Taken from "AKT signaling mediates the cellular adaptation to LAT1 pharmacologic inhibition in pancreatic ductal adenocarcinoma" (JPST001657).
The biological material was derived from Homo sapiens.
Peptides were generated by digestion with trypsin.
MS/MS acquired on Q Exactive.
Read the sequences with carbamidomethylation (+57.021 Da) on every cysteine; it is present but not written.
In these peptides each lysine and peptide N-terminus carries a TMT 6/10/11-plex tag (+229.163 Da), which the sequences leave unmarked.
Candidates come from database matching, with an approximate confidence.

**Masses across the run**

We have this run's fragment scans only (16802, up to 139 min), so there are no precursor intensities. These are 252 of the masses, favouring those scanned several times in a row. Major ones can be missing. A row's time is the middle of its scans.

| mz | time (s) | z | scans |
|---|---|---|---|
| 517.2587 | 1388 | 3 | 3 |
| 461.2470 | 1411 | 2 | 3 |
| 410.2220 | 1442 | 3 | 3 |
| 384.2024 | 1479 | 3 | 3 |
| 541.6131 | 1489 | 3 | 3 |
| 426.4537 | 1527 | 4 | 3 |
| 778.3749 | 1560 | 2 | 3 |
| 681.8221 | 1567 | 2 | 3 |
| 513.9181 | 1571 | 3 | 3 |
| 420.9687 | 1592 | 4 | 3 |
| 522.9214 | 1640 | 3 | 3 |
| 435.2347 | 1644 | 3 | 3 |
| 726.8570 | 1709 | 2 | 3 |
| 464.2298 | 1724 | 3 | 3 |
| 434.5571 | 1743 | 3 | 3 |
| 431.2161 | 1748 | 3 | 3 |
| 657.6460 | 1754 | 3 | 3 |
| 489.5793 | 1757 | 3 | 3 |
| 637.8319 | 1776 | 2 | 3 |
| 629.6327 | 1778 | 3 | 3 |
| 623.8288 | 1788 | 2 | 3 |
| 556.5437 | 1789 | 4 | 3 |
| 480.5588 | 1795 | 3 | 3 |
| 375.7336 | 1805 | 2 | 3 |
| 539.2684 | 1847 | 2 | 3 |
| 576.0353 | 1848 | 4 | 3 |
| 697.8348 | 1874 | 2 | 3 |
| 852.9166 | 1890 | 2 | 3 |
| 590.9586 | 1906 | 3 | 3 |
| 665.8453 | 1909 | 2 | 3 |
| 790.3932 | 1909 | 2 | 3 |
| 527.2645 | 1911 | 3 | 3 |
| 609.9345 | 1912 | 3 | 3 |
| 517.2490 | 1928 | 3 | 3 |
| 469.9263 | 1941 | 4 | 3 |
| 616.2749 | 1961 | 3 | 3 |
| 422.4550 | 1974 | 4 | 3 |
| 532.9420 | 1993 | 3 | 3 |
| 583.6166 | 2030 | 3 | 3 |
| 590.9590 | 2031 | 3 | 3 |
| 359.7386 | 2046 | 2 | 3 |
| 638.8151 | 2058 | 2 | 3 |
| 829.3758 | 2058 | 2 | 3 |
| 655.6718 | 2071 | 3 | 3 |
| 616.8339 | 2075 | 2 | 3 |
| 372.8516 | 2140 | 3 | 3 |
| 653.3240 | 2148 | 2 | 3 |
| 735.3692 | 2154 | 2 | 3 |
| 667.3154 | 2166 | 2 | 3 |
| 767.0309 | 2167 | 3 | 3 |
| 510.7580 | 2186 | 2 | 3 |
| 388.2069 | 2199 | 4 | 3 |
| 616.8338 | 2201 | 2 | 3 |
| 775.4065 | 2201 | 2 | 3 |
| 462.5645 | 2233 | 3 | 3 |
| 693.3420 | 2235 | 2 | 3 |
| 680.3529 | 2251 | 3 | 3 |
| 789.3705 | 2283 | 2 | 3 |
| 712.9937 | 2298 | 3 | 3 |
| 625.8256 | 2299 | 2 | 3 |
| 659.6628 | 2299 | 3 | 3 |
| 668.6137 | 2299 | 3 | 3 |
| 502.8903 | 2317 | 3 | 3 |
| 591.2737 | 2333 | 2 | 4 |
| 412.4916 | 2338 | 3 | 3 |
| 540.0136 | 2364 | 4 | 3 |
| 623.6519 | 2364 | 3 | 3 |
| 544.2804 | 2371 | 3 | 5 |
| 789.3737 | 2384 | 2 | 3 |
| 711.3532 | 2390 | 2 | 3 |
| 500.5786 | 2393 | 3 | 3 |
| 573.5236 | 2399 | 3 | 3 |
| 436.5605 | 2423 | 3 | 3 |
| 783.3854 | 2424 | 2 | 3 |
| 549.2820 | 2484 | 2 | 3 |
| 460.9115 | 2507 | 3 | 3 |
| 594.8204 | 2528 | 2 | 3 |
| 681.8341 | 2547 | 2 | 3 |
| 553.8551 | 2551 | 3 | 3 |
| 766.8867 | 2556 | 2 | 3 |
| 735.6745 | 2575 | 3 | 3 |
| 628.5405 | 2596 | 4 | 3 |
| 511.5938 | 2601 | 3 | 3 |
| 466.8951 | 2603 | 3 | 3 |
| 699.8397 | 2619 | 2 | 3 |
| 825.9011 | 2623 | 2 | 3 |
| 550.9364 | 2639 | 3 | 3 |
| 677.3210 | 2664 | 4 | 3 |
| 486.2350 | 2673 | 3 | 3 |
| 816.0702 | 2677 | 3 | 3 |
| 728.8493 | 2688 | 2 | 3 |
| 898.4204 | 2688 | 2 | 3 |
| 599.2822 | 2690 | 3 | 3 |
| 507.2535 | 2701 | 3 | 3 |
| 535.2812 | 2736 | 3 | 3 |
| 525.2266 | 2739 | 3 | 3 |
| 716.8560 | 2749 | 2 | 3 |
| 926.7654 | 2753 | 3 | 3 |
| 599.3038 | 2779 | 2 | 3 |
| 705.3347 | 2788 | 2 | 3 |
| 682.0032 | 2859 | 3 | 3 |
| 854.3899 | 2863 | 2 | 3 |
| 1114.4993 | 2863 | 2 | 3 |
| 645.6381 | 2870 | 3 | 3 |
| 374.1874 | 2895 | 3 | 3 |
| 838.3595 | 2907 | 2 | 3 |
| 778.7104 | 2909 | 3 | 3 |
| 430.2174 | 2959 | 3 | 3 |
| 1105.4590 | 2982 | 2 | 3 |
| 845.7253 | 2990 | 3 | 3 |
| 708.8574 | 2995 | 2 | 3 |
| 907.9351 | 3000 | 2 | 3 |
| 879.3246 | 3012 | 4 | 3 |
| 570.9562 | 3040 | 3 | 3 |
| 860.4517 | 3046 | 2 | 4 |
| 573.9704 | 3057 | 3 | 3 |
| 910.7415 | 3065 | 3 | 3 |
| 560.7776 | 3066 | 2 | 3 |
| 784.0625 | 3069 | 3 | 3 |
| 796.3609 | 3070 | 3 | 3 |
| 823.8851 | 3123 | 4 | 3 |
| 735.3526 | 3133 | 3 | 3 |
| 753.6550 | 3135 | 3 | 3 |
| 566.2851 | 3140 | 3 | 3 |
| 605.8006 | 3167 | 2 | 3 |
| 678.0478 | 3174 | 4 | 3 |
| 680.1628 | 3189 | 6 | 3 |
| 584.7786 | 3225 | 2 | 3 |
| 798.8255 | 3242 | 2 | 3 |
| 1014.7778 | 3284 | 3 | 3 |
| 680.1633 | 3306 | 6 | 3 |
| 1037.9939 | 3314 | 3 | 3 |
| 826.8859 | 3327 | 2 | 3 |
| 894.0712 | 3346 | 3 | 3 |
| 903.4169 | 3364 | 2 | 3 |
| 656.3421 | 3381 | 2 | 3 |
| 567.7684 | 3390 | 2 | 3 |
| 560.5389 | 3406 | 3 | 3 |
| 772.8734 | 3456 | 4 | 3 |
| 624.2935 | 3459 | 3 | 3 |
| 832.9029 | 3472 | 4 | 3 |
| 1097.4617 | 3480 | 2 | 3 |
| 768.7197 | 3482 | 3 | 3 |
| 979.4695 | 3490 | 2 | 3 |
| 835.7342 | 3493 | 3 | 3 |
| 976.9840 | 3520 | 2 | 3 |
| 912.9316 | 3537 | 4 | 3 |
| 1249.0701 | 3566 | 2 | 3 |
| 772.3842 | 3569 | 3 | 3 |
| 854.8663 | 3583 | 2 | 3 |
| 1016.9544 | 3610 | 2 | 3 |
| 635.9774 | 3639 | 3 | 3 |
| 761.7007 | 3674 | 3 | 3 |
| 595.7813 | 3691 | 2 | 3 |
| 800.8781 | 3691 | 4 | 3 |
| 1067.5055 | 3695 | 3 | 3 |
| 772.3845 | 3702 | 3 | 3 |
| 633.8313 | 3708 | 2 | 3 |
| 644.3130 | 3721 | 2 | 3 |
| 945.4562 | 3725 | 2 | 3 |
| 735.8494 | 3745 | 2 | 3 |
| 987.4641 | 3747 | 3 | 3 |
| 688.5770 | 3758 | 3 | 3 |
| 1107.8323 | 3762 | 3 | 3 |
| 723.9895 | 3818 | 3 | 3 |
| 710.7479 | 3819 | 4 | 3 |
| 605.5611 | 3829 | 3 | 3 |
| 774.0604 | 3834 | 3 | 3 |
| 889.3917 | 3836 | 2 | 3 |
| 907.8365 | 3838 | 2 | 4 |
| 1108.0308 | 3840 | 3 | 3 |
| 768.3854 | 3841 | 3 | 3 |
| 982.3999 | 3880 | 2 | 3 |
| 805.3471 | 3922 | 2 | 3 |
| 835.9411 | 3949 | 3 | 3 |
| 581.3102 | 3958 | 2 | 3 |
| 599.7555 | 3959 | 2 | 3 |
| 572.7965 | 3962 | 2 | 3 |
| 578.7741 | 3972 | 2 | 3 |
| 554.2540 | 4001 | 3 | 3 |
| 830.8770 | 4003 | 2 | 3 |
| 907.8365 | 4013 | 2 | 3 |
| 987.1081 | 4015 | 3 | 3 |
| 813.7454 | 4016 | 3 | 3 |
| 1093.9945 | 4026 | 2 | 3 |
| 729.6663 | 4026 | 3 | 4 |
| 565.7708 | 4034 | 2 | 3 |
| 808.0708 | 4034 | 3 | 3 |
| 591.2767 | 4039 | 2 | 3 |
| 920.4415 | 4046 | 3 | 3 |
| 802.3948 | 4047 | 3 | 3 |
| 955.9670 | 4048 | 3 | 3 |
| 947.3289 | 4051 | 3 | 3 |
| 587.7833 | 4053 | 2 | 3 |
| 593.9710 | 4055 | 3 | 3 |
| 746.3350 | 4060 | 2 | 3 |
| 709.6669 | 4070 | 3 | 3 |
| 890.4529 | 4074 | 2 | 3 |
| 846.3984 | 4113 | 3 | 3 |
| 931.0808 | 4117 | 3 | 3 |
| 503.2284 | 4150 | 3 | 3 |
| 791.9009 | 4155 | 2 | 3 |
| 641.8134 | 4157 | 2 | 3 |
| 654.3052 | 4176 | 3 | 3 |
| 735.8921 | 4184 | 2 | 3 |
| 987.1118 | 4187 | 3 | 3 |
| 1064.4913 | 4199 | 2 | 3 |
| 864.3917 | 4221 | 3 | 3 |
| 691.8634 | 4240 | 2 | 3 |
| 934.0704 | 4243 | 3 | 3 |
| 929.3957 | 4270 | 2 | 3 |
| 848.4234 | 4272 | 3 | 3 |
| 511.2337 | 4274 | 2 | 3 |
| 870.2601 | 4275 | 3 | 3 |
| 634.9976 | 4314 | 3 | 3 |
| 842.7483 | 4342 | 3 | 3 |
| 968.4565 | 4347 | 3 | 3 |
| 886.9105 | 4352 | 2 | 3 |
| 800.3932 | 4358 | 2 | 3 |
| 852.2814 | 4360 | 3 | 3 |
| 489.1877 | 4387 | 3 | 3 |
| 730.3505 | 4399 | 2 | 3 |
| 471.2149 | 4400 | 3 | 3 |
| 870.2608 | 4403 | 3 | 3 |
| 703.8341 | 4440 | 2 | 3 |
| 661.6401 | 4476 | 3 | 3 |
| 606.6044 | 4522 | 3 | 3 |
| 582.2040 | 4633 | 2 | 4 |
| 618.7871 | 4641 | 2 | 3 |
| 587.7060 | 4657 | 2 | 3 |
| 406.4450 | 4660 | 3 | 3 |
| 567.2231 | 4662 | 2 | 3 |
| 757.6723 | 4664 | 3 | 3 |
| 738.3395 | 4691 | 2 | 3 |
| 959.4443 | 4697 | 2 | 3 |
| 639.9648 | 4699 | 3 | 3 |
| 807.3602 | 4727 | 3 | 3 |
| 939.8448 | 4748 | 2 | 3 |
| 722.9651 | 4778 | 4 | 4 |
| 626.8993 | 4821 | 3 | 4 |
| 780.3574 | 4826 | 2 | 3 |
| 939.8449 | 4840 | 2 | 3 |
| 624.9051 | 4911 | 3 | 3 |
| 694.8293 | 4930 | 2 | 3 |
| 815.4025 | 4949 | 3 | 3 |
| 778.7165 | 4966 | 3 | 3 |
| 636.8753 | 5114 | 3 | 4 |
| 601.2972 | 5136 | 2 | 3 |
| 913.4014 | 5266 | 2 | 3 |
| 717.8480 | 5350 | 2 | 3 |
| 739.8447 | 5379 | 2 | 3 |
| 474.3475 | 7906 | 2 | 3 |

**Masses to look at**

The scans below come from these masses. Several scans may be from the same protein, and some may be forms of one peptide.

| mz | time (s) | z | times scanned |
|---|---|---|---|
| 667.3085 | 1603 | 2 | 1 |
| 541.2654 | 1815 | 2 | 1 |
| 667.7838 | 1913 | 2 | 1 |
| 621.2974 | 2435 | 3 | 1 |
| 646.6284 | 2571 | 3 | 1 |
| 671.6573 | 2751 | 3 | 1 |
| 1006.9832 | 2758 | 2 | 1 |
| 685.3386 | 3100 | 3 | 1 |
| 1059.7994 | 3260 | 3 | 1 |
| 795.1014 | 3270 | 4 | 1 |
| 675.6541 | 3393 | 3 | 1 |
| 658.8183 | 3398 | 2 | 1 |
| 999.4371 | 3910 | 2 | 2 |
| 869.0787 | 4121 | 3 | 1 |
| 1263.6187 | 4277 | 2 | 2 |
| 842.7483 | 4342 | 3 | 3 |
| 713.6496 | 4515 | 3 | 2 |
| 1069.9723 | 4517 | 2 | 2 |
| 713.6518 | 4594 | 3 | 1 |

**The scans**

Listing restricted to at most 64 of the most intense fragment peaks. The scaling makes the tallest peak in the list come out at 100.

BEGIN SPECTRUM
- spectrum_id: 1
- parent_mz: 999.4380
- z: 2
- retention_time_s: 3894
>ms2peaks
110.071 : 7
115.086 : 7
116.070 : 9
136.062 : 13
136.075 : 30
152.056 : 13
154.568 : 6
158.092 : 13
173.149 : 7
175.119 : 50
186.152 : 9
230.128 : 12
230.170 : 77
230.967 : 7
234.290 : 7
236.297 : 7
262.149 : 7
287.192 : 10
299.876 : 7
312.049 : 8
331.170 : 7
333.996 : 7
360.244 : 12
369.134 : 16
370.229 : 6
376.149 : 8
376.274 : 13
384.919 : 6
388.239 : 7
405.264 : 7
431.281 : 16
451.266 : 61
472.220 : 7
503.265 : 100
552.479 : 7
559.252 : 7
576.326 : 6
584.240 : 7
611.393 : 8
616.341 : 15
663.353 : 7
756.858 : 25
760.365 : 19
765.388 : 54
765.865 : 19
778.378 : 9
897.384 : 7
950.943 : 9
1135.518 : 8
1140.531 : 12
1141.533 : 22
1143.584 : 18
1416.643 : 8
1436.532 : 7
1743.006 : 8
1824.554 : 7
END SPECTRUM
Peptide: GTDIMY(ph)TGTLDCWR
Estimated probability: 45%
Other possibilities: GTDIMYT(ph)GTLDCWR [30%]; GTDIMYTGT(ph)LDCWR [10%]
Source protein: ADP/ATP translocase 2 (SLC25A5, P05141)
Fragment annotation, assuming the first: 175.119 (y1+), 287.192 (b1+), 388.239 (b2+), 503.265 (b3+), 158.092 (y1-NH3+), 370.229 (b2-H2O+), 360.244 (a2+), 136.075 (Y immonium), 230.170 (cleaved tag)

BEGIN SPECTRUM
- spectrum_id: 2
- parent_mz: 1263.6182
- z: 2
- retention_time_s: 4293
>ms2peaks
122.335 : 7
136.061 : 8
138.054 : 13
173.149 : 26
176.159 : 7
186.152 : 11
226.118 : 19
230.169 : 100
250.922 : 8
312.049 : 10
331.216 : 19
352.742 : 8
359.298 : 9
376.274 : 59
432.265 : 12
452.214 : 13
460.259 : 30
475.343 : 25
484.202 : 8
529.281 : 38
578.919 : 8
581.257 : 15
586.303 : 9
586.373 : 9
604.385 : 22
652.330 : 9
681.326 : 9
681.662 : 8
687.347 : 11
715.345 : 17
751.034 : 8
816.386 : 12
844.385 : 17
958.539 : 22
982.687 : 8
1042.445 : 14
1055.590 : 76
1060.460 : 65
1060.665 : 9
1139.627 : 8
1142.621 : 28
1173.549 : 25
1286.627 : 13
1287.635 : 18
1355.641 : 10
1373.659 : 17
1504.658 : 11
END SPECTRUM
Peptide: TES(ph)GEETDLISPPQEEVK
Estimated probability: 99%
Source protein: Trans-Golgi network integral membrane protein 2 (TGOLN2, O43493)
Fragment annotation: 376.274 (y1+), 475.343 (y2+), 604.385 (y3+), 958.539 (y6+), 1055.590 (y7+), 1142.621 (y8+), 331.216 (b1+), 460.259 (b2+), 586.373 (y3-H2O+), 529.281 (b3-H3PO4+), 586.303 (b4-H3PO4+), 715.345 (b5-H3PO4+), 844.385 (b6-H3PO4+), 1060.460 (b8-H3PO4+), 1173.549 (b9-H3PO4+), 1286.627 (b10-H3PO4+), 1373.659 (b11-H3PO4+), 432.265 (a2+), 226.118 (internal PQ), 452.214 (internal PPQE), 484.202 (internal PQEE), 581.257 (internal PPQEE), 230.169 (cleaved tag), 1287.635 (b10-H3PO4+ 13C)

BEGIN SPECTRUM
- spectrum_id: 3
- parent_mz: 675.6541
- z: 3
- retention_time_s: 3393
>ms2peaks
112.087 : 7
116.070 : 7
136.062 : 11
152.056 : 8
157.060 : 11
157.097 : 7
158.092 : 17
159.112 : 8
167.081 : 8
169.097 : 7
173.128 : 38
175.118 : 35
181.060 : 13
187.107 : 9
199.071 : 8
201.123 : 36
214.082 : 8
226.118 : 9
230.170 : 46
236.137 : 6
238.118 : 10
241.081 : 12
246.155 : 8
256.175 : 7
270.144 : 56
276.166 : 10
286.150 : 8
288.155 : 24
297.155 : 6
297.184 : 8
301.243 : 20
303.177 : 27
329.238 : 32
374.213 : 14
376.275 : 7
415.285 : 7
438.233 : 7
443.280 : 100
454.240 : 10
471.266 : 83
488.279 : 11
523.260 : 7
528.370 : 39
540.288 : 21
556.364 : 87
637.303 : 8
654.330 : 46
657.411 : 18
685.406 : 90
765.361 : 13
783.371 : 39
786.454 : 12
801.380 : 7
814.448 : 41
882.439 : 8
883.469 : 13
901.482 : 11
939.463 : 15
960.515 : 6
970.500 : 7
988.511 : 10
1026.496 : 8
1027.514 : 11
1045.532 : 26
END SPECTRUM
Peptide: VNLEESSGVENS(ph)PAGAR
Estimated probability: 99%
Source protein: Sec1 family domain-containing protein 1 (SCFD1, Q8WVM8)
Fragment annotation: 175.118 (y1+), 246.155 (y2+), 303.177 (y3+), 374.213 (y4+), 471.266 (y5+), 236.137 (y5++), 329.238 (b1+), 443.280 (b2+), 556.364 (b3+), 685.406 (b4+), 814.448 (b5+), 901.482 (b6+), 988.511 (b7+), 1045.532 (b8+), 158.092 (y1-NH3+), 286.150 (y3-NH3+), 454.240 (y5-NH3+), 540.288 (y6-H3PO4+), 654.330 (y7-H3PO4+), 783.371 (y8-H3PO4+), 882.439 (y9-H3PO4+), 939.463 (y10-H3PO4+), 1026.496 (y11-H3PO4+), 883.469 (b6-H2O+), 970.500 (b7-H2O+), 1027.514 (b8-H2O+), 301.243 (a1+), 415.285 (a2+), 528.370 (a3+), 657.411 (a4+), 786.454 (a5+), 960.515 (a7+), 157.097 (internal GV), 169.097 (internal PA), 226.118 (internal PAG), 297.155 (internal PAGA), 112.087 (R-NH3 immonium), 230.170 (cleaved tag)

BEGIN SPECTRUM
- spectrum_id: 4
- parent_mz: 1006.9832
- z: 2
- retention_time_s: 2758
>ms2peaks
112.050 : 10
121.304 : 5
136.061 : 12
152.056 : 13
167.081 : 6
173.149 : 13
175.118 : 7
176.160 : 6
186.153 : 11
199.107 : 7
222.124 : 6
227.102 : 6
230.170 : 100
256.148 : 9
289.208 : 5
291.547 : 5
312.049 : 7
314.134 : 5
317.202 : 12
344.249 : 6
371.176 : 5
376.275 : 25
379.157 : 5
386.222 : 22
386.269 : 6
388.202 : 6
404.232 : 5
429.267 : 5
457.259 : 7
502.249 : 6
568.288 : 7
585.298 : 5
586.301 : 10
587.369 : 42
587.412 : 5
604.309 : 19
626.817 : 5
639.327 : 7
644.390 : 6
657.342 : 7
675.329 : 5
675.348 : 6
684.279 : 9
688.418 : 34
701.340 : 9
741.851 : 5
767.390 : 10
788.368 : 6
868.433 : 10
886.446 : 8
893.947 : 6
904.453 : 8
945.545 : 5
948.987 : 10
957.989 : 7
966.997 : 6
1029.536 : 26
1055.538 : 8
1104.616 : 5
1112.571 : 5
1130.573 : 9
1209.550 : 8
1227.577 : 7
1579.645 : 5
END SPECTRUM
Peptide: SSAEAQT(ph)PEDTPNK
Estimated probability: 98%
Source protein: Trans-Golgi network integral membrane protein 2 (TGOLN2, O43493)
Fragment annotation: 376.275 (y1+), 587.369 (y3+), 688.418 (y4+), 1029.536 (y7+), 317.202 (b1+), 404.232 (b2+), 604.309 (b4+), 675.348 (b5+), 1112.571 (y8-H3PO4+), 386.222 (b2-H2O+), 457.259 (b3-H2O+), 586.301 (b4-H2O+), 657.342 (b5-H2O+), 886.446 (b7-H3PO4+), 1227.577 (b10-H3PO4+), 289.208 (a1+), 957.989 (p-H3PO4++), 314.134 (internal DTP), 230.170 (cleaved tag)

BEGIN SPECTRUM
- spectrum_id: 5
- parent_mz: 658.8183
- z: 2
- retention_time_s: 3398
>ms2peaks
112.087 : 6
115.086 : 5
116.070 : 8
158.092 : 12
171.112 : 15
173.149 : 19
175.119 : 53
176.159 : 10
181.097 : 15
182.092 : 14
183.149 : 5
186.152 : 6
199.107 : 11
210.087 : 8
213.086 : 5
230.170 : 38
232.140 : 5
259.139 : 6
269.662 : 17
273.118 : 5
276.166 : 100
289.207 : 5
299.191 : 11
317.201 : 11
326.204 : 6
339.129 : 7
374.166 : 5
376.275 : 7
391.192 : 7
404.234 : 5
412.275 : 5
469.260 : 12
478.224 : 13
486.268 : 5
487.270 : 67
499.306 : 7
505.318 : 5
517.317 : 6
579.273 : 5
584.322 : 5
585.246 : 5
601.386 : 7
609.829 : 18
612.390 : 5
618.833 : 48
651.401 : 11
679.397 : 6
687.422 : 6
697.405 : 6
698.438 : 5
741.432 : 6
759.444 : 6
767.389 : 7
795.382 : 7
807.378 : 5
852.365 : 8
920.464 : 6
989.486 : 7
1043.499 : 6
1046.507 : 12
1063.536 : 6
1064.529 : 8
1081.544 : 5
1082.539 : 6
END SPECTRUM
Peptide: S(ph)LSLESTDR
Estimated probability: 98%
Source protein: Serine/threonine-protein kinase MRCK alpha (CDC42BPA, Q5VT25)
Fragment annotation: 175.119 (y1+), 391.192 (y3+), 478.224 (y4+), 807.378 (y7+), 920.464 (y8+), 158.092 (y1-NH3+), 273.118 (y2-NH3+), 374.166 (y3-NH3+), 412.275 (b2-H3PO4+), 499.306 (b3-H3PO4+), 579.273 (b3-H2O+), 612.390 (b4-H3PO4+), 741.432 (b5-H3PO4+), 609.829 (p-H3PO4++), 112.087 (R-NH3 immonium), 230.170 (cleaved tag)

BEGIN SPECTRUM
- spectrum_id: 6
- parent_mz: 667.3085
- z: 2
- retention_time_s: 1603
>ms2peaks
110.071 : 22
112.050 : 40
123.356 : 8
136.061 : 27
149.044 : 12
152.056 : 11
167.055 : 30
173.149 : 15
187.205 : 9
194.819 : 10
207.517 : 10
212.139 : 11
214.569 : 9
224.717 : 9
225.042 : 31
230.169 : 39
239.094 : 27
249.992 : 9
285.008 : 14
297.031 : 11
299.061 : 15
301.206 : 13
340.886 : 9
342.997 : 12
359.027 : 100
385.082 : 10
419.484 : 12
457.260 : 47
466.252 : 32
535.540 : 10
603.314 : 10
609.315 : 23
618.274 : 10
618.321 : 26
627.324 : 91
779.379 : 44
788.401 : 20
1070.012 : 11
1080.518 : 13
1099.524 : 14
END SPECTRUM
Peptide: ASS(ph)PSEHGPR
Estimated probability: 85%
Source protein: Three-prime repair exonuclease 1 (TREX1, Q9NSU2)
Fragment annotation: 466.252 (y4+), 779.379 (y7+), 301.206 (b1+), 457.260 (b3-H3PO4+), 618.321 (p-H3PO4++), 110.071 (H immonium), 230.169 (cleaved tag)

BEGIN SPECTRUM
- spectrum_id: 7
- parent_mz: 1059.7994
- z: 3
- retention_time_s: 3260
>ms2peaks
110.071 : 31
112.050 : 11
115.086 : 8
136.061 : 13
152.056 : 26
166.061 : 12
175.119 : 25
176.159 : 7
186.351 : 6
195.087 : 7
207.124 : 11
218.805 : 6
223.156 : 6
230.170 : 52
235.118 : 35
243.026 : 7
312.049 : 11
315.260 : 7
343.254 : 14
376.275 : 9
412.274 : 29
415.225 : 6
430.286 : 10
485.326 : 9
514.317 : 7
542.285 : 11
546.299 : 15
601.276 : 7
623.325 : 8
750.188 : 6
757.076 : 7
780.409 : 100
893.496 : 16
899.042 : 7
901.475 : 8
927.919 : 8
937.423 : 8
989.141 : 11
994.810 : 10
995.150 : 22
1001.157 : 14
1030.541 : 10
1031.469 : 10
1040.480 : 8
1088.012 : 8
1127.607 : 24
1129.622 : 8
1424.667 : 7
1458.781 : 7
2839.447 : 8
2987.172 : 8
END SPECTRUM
Peptide: LSPERSS(ph)DSES(ph)NENEPHLPHGVSQR
Estimated probability: 20%
Other possibilities: LSPERSS(ph)DS(ph)ESNENEPHLPHGVSQR [20%]; LSPERS(ph)SDS(ph)ESNENEPHLPHGVSQR [15%]; LSPERS(ph)SDSES(ph)NENEPHLPHGVSQR [15%]
Source protein: Zinc phosphodiesterase ELAC protein 2 (ELAC2, Q9BQ52), if the peptide is right
Fragment annotation, assuming the first: 175.119 (y1+), 546.299 (y5+), 780.409 (y7+), 893.496 (y8+), 1127.607 (y10+), 343.254 (b1+), 430.286 (b2+), 412.274 (b2-H2O+), 542.285 (b8-H3PO4++), 315.260 (a1+), 195.087 (internal HG), 207.124 (internal PH-CO), 235.118 (internal PH), 110.071 (H immonium), 230.170 (cleaved tag)

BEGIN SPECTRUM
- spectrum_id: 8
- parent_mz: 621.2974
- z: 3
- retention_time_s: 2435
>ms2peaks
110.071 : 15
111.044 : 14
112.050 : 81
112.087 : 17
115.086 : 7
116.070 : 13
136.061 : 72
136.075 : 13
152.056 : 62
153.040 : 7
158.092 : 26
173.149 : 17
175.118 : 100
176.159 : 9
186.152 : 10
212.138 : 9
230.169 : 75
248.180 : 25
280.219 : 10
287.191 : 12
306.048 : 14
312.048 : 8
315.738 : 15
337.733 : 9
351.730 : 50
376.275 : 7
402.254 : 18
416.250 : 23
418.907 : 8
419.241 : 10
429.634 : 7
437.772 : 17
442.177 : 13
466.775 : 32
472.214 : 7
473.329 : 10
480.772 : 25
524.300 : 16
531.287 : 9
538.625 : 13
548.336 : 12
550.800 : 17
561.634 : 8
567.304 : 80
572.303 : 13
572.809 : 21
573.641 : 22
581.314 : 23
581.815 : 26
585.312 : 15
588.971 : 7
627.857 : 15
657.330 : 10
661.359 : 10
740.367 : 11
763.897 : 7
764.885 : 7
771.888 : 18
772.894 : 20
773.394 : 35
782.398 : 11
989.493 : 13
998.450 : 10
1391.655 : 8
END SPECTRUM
Peptide: KDEEM(ox)GS(ph)LQDR
Estimated probability: 99%
Source protein: Centrosomal protein of 128 kDa (CEP128, Q6ZU80)
Fragment annotation: 175.118 (y1+), 531.287 (y4+), 351.730 (b2++), 416.250 (b3++), 480.772 (b4++), 158.092 (y1-NH3+), 657.330 (y6-H3PO4+), 112.087 (R-NH3 immonium), 230.169 (cleaved tag)

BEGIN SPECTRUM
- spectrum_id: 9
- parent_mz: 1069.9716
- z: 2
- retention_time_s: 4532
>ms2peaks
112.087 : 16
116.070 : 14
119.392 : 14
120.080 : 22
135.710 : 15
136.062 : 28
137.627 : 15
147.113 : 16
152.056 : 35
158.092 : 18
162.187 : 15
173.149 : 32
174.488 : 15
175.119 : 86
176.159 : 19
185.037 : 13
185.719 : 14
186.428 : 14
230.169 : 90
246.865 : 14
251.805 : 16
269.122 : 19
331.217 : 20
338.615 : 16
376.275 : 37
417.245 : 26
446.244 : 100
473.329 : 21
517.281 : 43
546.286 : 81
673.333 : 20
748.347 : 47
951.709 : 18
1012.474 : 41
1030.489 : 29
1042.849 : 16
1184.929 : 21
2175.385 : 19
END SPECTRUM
Peptide: TDASS(ph)ASSFLDSDELER
Estimated probability: 35%
Other possibilities: TDASSAS(ph)SFLDSDELER [25%]; TDAS(ph)SASSFLDSDELER [20%]; TDASSASS(ph)FLDSDELER [20%]
Source protein: RNA-binding protein 39 (RBM39, Q14498)
Fragment annotation, assuming the first: 175.119 (y1+), 417.245 (y3+), 546.286 (y4+), 748.347 (y6+), 331.217 (b1+), 446.244 (b2+), 517.281 (b3+), 158.092 (y1-NH3+), 673.333 (b5-H3PO4+), 112.087 (R-NH3 immonium), 120.080 (F immonium), 230.169 (cleaved tag)

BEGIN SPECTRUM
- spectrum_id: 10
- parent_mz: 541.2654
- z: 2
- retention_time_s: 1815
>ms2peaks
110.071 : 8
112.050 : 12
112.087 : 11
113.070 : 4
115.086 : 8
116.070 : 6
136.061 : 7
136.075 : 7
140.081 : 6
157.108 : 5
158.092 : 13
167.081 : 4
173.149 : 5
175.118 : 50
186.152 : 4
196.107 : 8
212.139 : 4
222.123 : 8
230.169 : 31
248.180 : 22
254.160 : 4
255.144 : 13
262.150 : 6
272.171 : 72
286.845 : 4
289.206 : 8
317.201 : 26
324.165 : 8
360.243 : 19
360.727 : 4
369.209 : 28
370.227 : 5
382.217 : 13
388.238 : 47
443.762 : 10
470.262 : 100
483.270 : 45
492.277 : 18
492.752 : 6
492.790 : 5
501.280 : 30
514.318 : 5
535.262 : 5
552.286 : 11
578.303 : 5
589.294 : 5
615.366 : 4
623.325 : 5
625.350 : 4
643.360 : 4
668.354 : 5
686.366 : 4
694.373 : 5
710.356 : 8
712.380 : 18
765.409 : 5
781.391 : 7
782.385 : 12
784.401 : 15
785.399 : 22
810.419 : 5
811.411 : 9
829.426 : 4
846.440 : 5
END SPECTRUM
Peptide: SAPGTS(ph)PR
Estimated probability: 98%
Source protein: Protein ENL (MLLT1, Q03111)
Fragment annotation: 175.118 (y1+), 272.171 (y2+), 317.201 (b1+), 388.238 (b2+), 643.360 (b5+), 157.108 (y1-H2O+), 158.092 (y1-NH3+), 254.160 (y2-H2O+), 255.144 (y2-NH3+), 370.227 (b2-H2O+), 625.350 (b5-H2O+), 712.380 (b6-H3PO4+), 289.206 (a1+), 360.243 (a2+), 615.366 (a5+), 492.277 (p-H3PO4++), 112.087 (R-NH3 immonium), 230.169 (cleaved tag)

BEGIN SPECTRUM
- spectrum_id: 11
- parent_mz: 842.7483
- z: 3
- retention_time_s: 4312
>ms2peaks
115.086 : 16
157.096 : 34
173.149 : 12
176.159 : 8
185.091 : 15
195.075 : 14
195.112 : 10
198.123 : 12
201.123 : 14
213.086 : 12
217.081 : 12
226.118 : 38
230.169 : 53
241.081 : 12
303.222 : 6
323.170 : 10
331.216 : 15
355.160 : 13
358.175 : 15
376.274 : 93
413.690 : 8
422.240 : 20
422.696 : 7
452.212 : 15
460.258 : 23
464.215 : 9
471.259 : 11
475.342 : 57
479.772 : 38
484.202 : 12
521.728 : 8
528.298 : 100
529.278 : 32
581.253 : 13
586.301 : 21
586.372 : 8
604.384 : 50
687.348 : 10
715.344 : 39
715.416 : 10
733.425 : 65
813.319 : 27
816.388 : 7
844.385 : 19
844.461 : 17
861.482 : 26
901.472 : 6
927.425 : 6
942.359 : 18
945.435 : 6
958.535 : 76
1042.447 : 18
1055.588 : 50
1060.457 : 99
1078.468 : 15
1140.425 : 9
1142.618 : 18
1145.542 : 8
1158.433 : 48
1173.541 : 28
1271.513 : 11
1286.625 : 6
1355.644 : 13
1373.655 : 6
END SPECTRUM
Same neutral mass as scan 2, in a different charge state and at about the same time. The peaks in common include scan 2's b1+, b2+, y1+, y2+, y3+, y6+, y7+ and y8+.
Peptide: TES(ph)GEETDLISPPQEEVK
Estimated probability: 99%
Source protein: Trans-Golgi network integral membrane protein 2 (TGOLN2, O43493)
Fragment annotation: 376.274 (y1+), 475.342 (y2+), 604.384 (y3+), 733.425 (y4+), 861.482 (y5+), 958.535 (y6+), 479.772 (y6++), 1055.588 (y7+), 528.298 (y7++), 1142.618 (y8+), 331.216 (b1+), 460.258 (b2+), 813.319 (b5+), 942.359 (b6+), 1158.433 (b8+), 1271.513 (b9+), 586.372 (y3-H2O+), 715.416 (y4-H2O+), 844.461 (y5-NH3+), 422.240 (y5-H2O++), 471.259 (y6-NH3++), 529.278 (b3-H3PO4+), 586.301 (b4-H3PO4+), 715.344 (b5-H3PO4+), 844.385 (b6-H3PO4+), 945.435 (b7-H3PO4+), 1060.457 (b8-H3PO4+), 1140.425 (b8-H2O+), 1173.541 (b9-H3PO4+), 1286.625 (b10-H3PO4+), 1373.655 (b11-H3PO4+), 303.222 (a1+), 157.096 (internal SP-CO), 185.091 (internal SP), 195.112 (internal PP), 198.123 (internal PQ-CO), 201.123 (internal IS), 217.081 (internal TD), 226.118 (internal PQ), 323.170 (internal PPQ), 355.160 (internal PQE), 452.212 (internal PPQE), 484.202 (internal PQEE), 581.253 (internal PPQEE), 230.169 (cleaved tag)

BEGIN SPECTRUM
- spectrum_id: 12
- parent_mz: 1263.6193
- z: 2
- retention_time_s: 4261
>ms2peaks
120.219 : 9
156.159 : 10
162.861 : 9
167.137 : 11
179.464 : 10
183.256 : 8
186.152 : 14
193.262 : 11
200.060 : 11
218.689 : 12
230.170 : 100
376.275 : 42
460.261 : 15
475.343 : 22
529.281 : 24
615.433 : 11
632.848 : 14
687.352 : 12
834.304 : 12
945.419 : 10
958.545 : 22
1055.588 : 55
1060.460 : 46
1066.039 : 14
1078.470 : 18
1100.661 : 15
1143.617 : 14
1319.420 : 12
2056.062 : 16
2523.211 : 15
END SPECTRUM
The same neutral mass as scan 11, in a different charge state. A modification may sit on another residue here, which would move the fragments between the two sites. Shared peaks include that scan's b2+, y1+, y2+, y6+ and y7+.
Peptide: TESGEETDLIS(ph)PPQEEVK
Estimated probability: 80%
Other possibilities: TES(ph)GEETDLISPPQEEVK [5%]
Source protein: Trans-Golgi network integral membrane protein 2 (TGOLN2, O43493)
Fragment annotation, assuming the first: 376.275 (y1+), 475.343 (y2+), 958.545 (y6+), 1055.588 (y7+), 460.261 (b2+), 1078.470 (b8+), 529.281 (b3-H2O+), 1060.460 (b8-H2O+), 230.170 (cleaved tag)

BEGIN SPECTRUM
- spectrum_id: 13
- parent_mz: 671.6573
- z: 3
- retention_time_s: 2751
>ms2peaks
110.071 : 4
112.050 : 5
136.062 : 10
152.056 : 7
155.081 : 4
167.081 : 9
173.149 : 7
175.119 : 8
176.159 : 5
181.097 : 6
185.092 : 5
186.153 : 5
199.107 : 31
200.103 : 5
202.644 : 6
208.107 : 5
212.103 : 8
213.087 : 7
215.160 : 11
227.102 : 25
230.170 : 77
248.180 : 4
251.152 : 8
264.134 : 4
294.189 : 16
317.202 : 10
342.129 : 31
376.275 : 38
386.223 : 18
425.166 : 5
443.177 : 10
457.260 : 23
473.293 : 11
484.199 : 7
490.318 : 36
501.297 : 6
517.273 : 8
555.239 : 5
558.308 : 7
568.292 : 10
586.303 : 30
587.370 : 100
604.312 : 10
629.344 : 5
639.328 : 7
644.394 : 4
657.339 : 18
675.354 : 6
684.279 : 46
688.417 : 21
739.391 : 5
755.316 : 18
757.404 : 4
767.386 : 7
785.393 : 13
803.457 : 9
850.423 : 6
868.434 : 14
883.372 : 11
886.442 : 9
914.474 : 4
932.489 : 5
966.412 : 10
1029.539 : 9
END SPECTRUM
The same neutral mass as scan 4, in a different charge state and at about the same time. A modification may sit on another residue here, which would move the fragments between the two sites. The peaks in common include scan 4's b1+, y1+, y3+, y4+ and y7+.
Peptide: SS(ph)AEAQTPEDTPNK
Estimated probability: 98%
Source protein: Trans-Golgi network integral membrane protein 2 (TGOLN2, O43493)
Fragment annotation: 376.275 (y1+), 490.318 (y2+), 587.370 (y3+), 294.189 (y3++), 688.417 (y4+), 932.489 (y6+), 1029.539 (y7+), 317.202 (b1+), 484.199 (b2+), 555.239 (b3+), 684.279 (b4+), 755.316 (b5+), 883.372 (b6+), 473.293 (y2-NH3+), 914.474 (y6-H2O+), 386.223 (b2-H3PO4+), 457.260 (b3-H3PO4+), 586.303 (b4-H3PO4+), 657.339 (b5-H3PO4+), 785.393 (b6-H3PO4+), 886.442 (b7-H3PO4+), 966.412 (b7-H2O+), 181.097 (internal TP-H2O), 199.107 (internal TP), 200.103 (internal AQ), 212.103 (internal PN), 227.102 (internal PE), 342.129 (internal PED), 443.177 (internal TPED), 230.170 (cleaved tag)

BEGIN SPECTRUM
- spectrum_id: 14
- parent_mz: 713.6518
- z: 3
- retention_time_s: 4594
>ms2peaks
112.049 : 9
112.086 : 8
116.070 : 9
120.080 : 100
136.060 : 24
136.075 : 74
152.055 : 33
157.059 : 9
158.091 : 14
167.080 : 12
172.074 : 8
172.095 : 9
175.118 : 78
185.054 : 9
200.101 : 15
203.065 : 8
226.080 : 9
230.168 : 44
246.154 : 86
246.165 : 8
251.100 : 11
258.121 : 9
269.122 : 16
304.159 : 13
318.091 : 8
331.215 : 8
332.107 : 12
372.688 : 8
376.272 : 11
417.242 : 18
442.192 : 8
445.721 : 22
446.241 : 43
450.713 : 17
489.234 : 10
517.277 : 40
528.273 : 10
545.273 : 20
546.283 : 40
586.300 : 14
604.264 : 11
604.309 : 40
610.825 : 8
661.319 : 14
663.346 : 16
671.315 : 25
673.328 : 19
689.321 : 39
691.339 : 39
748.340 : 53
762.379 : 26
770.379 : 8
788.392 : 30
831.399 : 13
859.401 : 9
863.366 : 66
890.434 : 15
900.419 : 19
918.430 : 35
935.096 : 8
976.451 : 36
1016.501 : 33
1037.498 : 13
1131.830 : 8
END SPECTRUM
Peptide: TDASSAS(ph)SFLDSDELER
Estimated probability: 80%
Other possibilities: TDASSASS(ph)FLDSDELER [15%]
Source protein: RNA-binding protein 39 (RBM39, Q14498)
Fragment annotation, assuming the first: 175.118 (y1+), 304.159 (y2+), 417.242 (y3+), 546.283 (y4+), 748.340 (y6+), 863.366 (y7+), 976.451 (y8+), 331.215 (b1+), 446.241 (b2+), 517.277 (b3+), 604.309 (b4+), 691.339 (b5+), 762.379 (b6+), 158.091 (y1-NH3+), 528.273 (y4-H2O+), 586.300 (b4-H2O+), 673.328 (b5-H2O+), 831.399 (b7-H3PO4+), 918.430 (b8-H3PO4+), 663.346 (a5+), 185.054 (internal DS-H2O), 203.065 (internal DS), 318.091 (internal DSD), 332.107 (internal SDE), 112.086 (R-NH3 immonium), 120.080 (F immonium), 230.168 (cleaved tag)
Likely co-fragmented peptide: AEDGSVIDYELIDQDAR, 3+, precursor 713.35. Ions: 246.154 (y2+), 489.234 (y4+), 545.273 (b3+), 604.264 (y5+), 689.321 (b5+), 788.392 (b6+), 1016.501 (b8+)

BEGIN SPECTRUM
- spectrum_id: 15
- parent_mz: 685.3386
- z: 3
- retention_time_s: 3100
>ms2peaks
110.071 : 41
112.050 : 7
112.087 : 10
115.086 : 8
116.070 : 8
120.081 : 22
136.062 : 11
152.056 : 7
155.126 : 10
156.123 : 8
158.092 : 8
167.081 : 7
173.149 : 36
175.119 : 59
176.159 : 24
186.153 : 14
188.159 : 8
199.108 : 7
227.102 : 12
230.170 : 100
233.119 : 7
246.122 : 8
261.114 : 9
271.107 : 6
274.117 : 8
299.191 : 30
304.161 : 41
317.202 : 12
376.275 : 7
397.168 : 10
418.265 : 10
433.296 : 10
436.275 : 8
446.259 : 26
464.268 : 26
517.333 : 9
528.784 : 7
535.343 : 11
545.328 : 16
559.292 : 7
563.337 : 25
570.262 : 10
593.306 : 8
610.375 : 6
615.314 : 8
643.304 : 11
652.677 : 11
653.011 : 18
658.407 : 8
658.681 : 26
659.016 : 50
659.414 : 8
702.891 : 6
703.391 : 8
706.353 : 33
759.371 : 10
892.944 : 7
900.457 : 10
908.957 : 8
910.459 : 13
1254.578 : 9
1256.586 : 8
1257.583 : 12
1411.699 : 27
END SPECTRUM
Peptide: S(ph)FVPEEEKHEER
Estimated probability: 99%
Source protein: PHD finger protein 14 (PHF14, O94880)
Fragment annotation: 175.119 (y1+), 304.161 (y2+), 570.262 (y4+), 464.268 (y5++), 528.784 (y6++), 593.306 (y7++), 1411.699 (y9+), 706.353 (y9++), 397.168 (b1+), 643.304 (b3+), 158.092 (y1-NH3+), 446.259 (b2-H3PO4+), 545.328 (b3-H3PO4+), 900.457 (b6-H3PO4+), 615.314 (a3+), 652.677 (p-H3PO4+++), 110.071 (H immonium), 112.087 (R-NH3 immonium), 120.081 (F immonium), 230.170 (cleaved tag), 653.011 (p-H3PO4+++ 13C)

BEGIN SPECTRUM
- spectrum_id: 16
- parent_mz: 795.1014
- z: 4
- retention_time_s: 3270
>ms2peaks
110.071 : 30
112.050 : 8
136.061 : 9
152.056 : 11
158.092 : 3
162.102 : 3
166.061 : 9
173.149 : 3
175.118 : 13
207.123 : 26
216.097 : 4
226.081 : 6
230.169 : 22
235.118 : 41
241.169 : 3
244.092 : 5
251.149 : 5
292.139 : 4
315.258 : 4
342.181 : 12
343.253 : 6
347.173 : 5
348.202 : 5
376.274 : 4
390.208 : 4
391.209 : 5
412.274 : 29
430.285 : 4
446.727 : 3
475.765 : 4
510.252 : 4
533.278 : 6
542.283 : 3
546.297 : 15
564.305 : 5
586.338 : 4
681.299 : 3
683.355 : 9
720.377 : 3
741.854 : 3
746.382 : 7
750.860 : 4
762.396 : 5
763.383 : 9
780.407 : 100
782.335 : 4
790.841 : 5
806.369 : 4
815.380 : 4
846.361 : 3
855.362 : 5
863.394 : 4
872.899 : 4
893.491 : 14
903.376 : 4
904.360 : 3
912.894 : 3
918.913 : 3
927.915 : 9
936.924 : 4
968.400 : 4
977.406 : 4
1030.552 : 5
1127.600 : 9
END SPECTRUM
Peptide: LS(ph)PERSSDSES(ph)NENEPHLPHGVSQR
Estimated probability: 40%
Other possibilities: LS(ph)PERSSDS(ph)ESNENEPHLPHGVSQR [35%]; LS(ph)PERSS(ph)DSESNENEPHLPHGVSQR [5%]; LS(ph)PERS(ph)SDSESNENEPHLPHGVSQR [5%]
Source protein: Zinc phosphodiesterase ELAC protein 2 (ELAC2, Q9BQ52)
Fragment annotation, assuming the first: 175.118 (y1+), 390.208 (y3+), 546.297 (y5+), 683.355 (y6+), 342.181 (y6++), 780.407 (y7+), 893.491 (y8+), 1030.552 (y9+), 1127.600 (y10+), 564.305 (y10++), 343.253 (b1+), 510.252 (b2+), 446.727 (b5++), 158.092 (y1-NH3+), 762.396 (y7-H2O+), 763.383 (y7-NH3+), 741.854 (y13-NH3++), 412.274 (b2-H3PO4+), 542.283 (b8-H3PO4++), 855.362 (b13-H3PO4++), 315.258 (a1+), 790.841 (p-NH3++++), 207.123 (internal PH-CO), 216.097 (internal SQ), 226.081 (internal NE-H2O), 235.118 (internal PH), 244.092 (internal NE), 251.149 (internal HL), 292.139 (internal PHG), 348.202 (internal PHL), 391.209 (internal PHGV), 110.071 (H immonium), 230.169 (cleaved tag)

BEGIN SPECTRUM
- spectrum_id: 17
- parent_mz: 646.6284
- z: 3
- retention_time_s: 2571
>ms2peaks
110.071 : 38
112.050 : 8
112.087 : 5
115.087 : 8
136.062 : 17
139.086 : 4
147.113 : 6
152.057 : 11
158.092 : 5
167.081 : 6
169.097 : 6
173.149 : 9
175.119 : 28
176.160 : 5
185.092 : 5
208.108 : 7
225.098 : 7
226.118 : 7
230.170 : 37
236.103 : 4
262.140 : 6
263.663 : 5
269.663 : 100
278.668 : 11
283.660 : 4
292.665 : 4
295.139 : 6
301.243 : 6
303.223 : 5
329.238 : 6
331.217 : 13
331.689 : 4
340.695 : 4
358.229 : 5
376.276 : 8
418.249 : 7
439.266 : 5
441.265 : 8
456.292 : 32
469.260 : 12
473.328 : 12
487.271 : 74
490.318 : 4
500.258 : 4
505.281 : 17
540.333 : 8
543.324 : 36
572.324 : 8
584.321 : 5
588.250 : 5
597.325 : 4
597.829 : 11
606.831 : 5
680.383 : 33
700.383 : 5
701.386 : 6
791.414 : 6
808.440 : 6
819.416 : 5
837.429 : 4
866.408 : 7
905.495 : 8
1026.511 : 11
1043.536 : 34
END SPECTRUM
Peptide: TSSPPS(ph)S(ph)PQHSPALR
Estimated probability: 50%
Other possibilities: TSS(ph)PPSS(ph)PQHSPALR [40%]; TSS(ph)PPS(ph)SPQHSPALR [10%]
Source protein: PR domain zinc finger protein 2 (PRDM2, Q13029)
Fragment annotation, assuming the first: 175.119 (y1+), 456.292 (y4+), 543.324 (y5+), 680.383 (y6+), 340.695 (y6++), 808.440 (y7+), 905.495 (y8+), 331.217 (b1+), 418.249 (b2+), 505.281 (b3+), 158.092 (y1-NH3+), 439.266 (y4-NH3+), 331.689 (y6-H2O++), 791.414 (y7-NH3+), 487.271 (b3-H2O+), 584.321 (b4-H2O+), 303.223 (a1+), 167.081 (internal SP-H2O), 169.097 (internal PA), 185.092 (internal SP), 225.098 (internal HS), 226.118 (internal PQ), 110.071 (H immonium), 112.087 (R-NH3 immonium), 230.170 (cleaved tag)

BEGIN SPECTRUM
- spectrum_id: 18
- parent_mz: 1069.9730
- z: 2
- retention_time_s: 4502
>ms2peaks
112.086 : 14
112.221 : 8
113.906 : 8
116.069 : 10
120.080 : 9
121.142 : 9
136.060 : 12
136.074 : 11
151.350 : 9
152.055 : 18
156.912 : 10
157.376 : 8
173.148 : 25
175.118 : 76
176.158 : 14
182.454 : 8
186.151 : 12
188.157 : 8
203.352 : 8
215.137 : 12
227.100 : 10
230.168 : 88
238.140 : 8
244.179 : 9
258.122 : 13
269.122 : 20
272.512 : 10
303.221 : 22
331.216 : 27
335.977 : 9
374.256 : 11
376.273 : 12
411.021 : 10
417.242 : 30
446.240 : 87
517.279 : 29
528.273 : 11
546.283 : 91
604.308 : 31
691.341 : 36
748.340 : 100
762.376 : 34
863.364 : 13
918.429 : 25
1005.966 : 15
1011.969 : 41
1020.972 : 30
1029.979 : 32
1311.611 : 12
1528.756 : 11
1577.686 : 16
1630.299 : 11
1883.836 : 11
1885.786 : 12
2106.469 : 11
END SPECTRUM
Peptide: TDASSASS(ph)FLDSDELER
Estimated probability: 55%
Other possibilities: TDASSAS(ph)SFLDSDELER [45%]
Source protein: RNA-binding protein 39 (RBM39, Q14498)
Fragment annotation, assuming the first: 175.118 (y1+), 417.242 (y3+), 546.283 (y4+), 748.340 (y6+), 863.364 (y7+), 331.216 (b1+), 446.240 (b2+), 517.279 (b3+), 604.308 (b4+), 691.341 (b5+), 762.376 (b6+), 528.273 (y4-H2O+), 918.429 (b8-H3PO4+), 303.221 (a1+), 1020.972 (p-H3PO4++), 112.086 (R-NH3 immonium), 120.080 (F immonium), 230.168 (cleaved tag)

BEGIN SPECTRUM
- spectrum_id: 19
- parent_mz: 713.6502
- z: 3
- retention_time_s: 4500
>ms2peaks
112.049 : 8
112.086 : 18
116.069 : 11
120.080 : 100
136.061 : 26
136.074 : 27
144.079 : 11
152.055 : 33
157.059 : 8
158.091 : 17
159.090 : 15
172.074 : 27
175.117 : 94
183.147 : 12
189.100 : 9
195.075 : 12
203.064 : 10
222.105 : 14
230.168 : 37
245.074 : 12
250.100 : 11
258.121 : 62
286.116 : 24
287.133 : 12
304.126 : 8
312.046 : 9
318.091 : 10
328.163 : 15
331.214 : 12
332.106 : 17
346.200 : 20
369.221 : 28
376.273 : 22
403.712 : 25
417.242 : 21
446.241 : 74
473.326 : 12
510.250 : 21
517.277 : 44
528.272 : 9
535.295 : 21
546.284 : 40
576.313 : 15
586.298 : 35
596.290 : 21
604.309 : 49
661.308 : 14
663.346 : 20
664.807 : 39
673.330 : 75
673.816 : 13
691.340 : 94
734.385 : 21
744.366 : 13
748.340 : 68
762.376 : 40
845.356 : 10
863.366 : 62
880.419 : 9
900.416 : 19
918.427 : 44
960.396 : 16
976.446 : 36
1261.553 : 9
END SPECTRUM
Peptide: TDASSAS(ph)SFLDSDELER
Estimated probability: 50%
Other possibilities: TDASSASS(ph)FLDSDELER [50%]
Source protein: RNA-binding protein 39 (RBM39, Q14498)
Fragment annotation, assuming the first: 175.117 (y1+), 417.242 (y3+), 546.284 (y4+), 661.308 (y5+), 748.340 (y6+), 863.366 (y7+), 976.446 (y8+), 331.214 (b1+), 446.241 (b2+), 517.277 (b3+), 604.309 (b4+), 691.340 (b5+), 762.376 (b6+), 158.091 (y1-NH3+), 287.133 (y2-NH3+), 528.272 (y4-H2O+), 845.356 (y7-H2O+), 586.298 (b4-H2O+), 673.330 (b5-H2O+), 744.366 (b6-H2O+), 918.427 (b8-H3PO4+), 576.313 (a4+), 663.346 (a5+), 734.385 (a6+), 203.064 (internal DS), 245.074 (internal DE), 318.091 (internal DSD), 332.106 (internal SDE), 112.086 (R-NH3 immonium), 120.080 (F immonium), 230.168 (cleaved tag)

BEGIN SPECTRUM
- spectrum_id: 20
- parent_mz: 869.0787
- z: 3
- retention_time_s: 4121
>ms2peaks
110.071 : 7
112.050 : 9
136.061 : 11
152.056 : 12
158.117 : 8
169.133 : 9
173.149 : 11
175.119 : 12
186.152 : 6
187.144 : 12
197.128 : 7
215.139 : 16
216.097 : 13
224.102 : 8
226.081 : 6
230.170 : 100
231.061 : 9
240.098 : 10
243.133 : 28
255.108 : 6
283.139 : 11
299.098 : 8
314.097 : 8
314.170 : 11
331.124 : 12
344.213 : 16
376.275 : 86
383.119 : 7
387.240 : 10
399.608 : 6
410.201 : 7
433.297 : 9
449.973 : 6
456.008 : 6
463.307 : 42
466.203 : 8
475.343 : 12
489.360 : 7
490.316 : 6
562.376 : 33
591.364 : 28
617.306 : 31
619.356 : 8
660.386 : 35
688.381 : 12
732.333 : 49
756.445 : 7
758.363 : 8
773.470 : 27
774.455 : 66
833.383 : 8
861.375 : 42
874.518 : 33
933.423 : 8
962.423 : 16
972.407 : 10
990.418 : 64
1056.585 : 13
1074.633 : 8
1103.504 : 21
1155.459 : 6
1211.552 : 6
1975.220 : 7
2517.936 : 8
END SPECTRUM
Peptide: NSADDEELTNDSLTLS(ph)QSK
Estimated probability: 99%
Source protein: PHD finger protein 14 (PHF14, O94880)
Fragment annotation: 376.275 (y1+), 463.307 (y2+), 591.364 (y3+), 758.363 (y4+), 344.213 (b1+), 617.306 (b4+), 732.333 (b5+), 861.375 (b6+), 990.418 (b7+), 1103.504 (b8+), 660.386 (y4-H3PO4+), 773.470 (y5-H3PO4+), 387.240 (y5-H3PO4++), 874.518 (y6-H3PO4+), 1074.633 (y8-H3PO4+), 972.407 (b7-H2O+), 833.383 (a6+), 962.423 (a7+), 187.144 (internal LT-CO), 197.128 (internal LT-H2O), 215.139 (internal LT), 216.097 (internal TN), 231.061 (internal DD), 243.133 (internal EL), 331.124 (internal TND), 230.170 (cleaved tag)

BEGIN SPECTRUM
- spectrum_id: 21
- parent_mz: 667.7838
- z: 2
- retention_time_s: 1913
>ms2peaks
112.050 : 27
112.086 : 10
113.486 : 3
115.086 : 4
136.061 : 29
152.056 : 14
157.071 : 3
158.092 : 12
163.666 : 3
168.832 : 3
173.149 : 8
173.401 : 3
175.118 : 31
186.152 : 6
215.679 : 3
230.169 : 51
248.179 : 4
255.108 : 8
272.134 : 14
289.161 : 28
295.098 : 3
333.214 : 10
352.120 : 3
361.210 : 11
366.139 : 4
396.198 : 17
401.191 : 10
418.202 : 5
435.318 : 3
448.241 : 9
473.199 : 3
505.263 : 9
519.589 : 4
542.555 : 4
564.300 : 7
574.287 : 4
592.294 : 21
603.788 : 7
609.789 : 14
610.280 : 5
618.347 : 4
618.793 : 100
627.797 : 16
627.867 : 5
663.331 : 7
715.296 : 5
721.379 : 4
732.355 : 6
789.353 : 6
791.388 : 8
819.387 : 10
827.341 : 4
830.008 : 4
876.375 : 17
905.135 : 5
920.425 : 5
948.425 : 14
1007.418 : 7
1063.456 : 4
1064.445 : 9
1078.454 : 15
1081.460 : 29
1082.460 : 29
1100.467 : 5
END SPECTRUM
Peptide: MSGSAS(ph)SENR
Estimated probability: 65%
Other possibilities: MSGSASS(ph)ENR [30%]
Source protein: Trans-Golgi network integral membrane protein 2 (TGOLN2, O43493)
Fragment annotation, assuming the first: 175.118 (y1+), 289.161 (y2+), 418.202 (y3+), 361.210 (b1+), 448.241 (b2+), 505.263 (b3+), 592.294 (b4+), 663.331 (b5+), 158.092 (y1-NH3+), 272.134 (y2-NH3+), 789.353 (y8-H3PO4+), 876.375 (y9-H3PO4+), 574.287 (b4-H2O+), 732.355 (b6-H3PO4+), 819.387 (b7-H3PO4+), 948.425 (b8-H3PO4+), 333.214 (a1+), 564.300 (a4+), 618.793 (p-H3PO4++), 112.086 (R-NH3 immonium), 230.169 (cleaved tag)

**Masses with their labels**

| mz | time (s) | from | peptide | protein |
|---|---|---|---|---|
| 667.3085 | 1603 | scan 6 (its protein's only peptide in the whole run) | ASS(ph)PSEHGPR | TREX1 (rests on one peptide) |
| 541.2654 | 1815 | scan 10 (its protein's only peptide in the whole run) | SAPGTS(ph)PR | MLLT1 (rests on one peptide) |
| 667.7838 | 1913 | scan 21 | MSGSAS(ph)SENR (site uncertain) | TGOLN2 |
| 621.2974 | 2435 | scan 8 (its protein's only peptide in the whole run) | KDEEM(ox)GS(ph)LQDR | CEP128 (rests on one peptide) |
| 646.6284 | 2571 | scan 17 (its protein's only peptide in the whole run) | TSSPPS(ph)S(ph)PQHSPALR (site uncertain) | PRDM2 (rests on one peptide) |
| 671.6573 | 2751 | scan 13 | SS(ph)AEAQTPEDTPNK | TGOLN2 |
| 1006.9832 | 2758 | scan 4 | SSAEAQT(ph)PEDTPNK | TGOLN2 |
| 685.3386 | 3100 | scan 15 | S(ph)FVPEEEKHEER | PHF14 |
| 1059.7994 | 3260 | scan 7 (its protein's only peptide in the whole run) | LSPERSS(ph)DSES(ph)NENEPHLPHGVSQR (only a guess) | ELAC2, if the peptide is right (rests on one peptide) |
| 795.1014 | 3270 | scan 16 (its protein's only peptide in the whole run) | LS(ph)PERSSDSES(ph)NENEPHLPHGVSQR (site uncertain) | ELAC2 (rests on one peptide) |
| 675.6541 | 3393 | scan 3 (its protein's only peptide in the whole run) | VNLEESSGVENS(ph)PAGAR | SCFD1 (rests on one peptide) |
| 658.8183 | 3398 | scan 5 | S(ph)LSLESTDR | CDC42BPA |
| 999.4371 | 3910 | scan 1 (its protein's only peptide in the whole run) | GTDIMY(ph)TGTLDCWR (site uncertain) | SLC25A5 (rests on one peptide) |
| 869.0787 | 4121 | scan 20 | NSADDEELTNDSLTLS(ph)QSK | PHF14 |
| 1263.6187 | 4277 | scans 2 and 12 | TES(ph)GEETDLISPPQEEVK | TGOLN2 |
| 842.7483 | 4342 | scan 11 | TES(ph)GEETDLISPPQEEVK | TGOLN2 |
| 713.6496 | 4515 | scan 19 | TDASSAS(ph)SFLDSDELER (site uncertain) | RBM39 |
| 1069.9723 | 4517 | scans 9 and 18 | TDASSASS(ph)FLDSDELER (site uncertain) | RBM39 |
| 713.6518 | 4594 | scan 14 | TDASSAS(ph)SFLDSDELER (site uncertain) | RBM39 |

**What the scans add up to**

- Scans 2, 4, 11, 12, 13 and 21: 3 peptides of Trans-Golgi network integral membrane protein 2 (TGOLN2, O43493). These scans cover residues 70-83, 296-313 and 346-355 of its 437 residues.
- Scans 15 and 20: 2 peptides of PHD finger protein 14 (PHF14, O94880). These scans cover residues 279-297 and 835-846 of its 948 residues.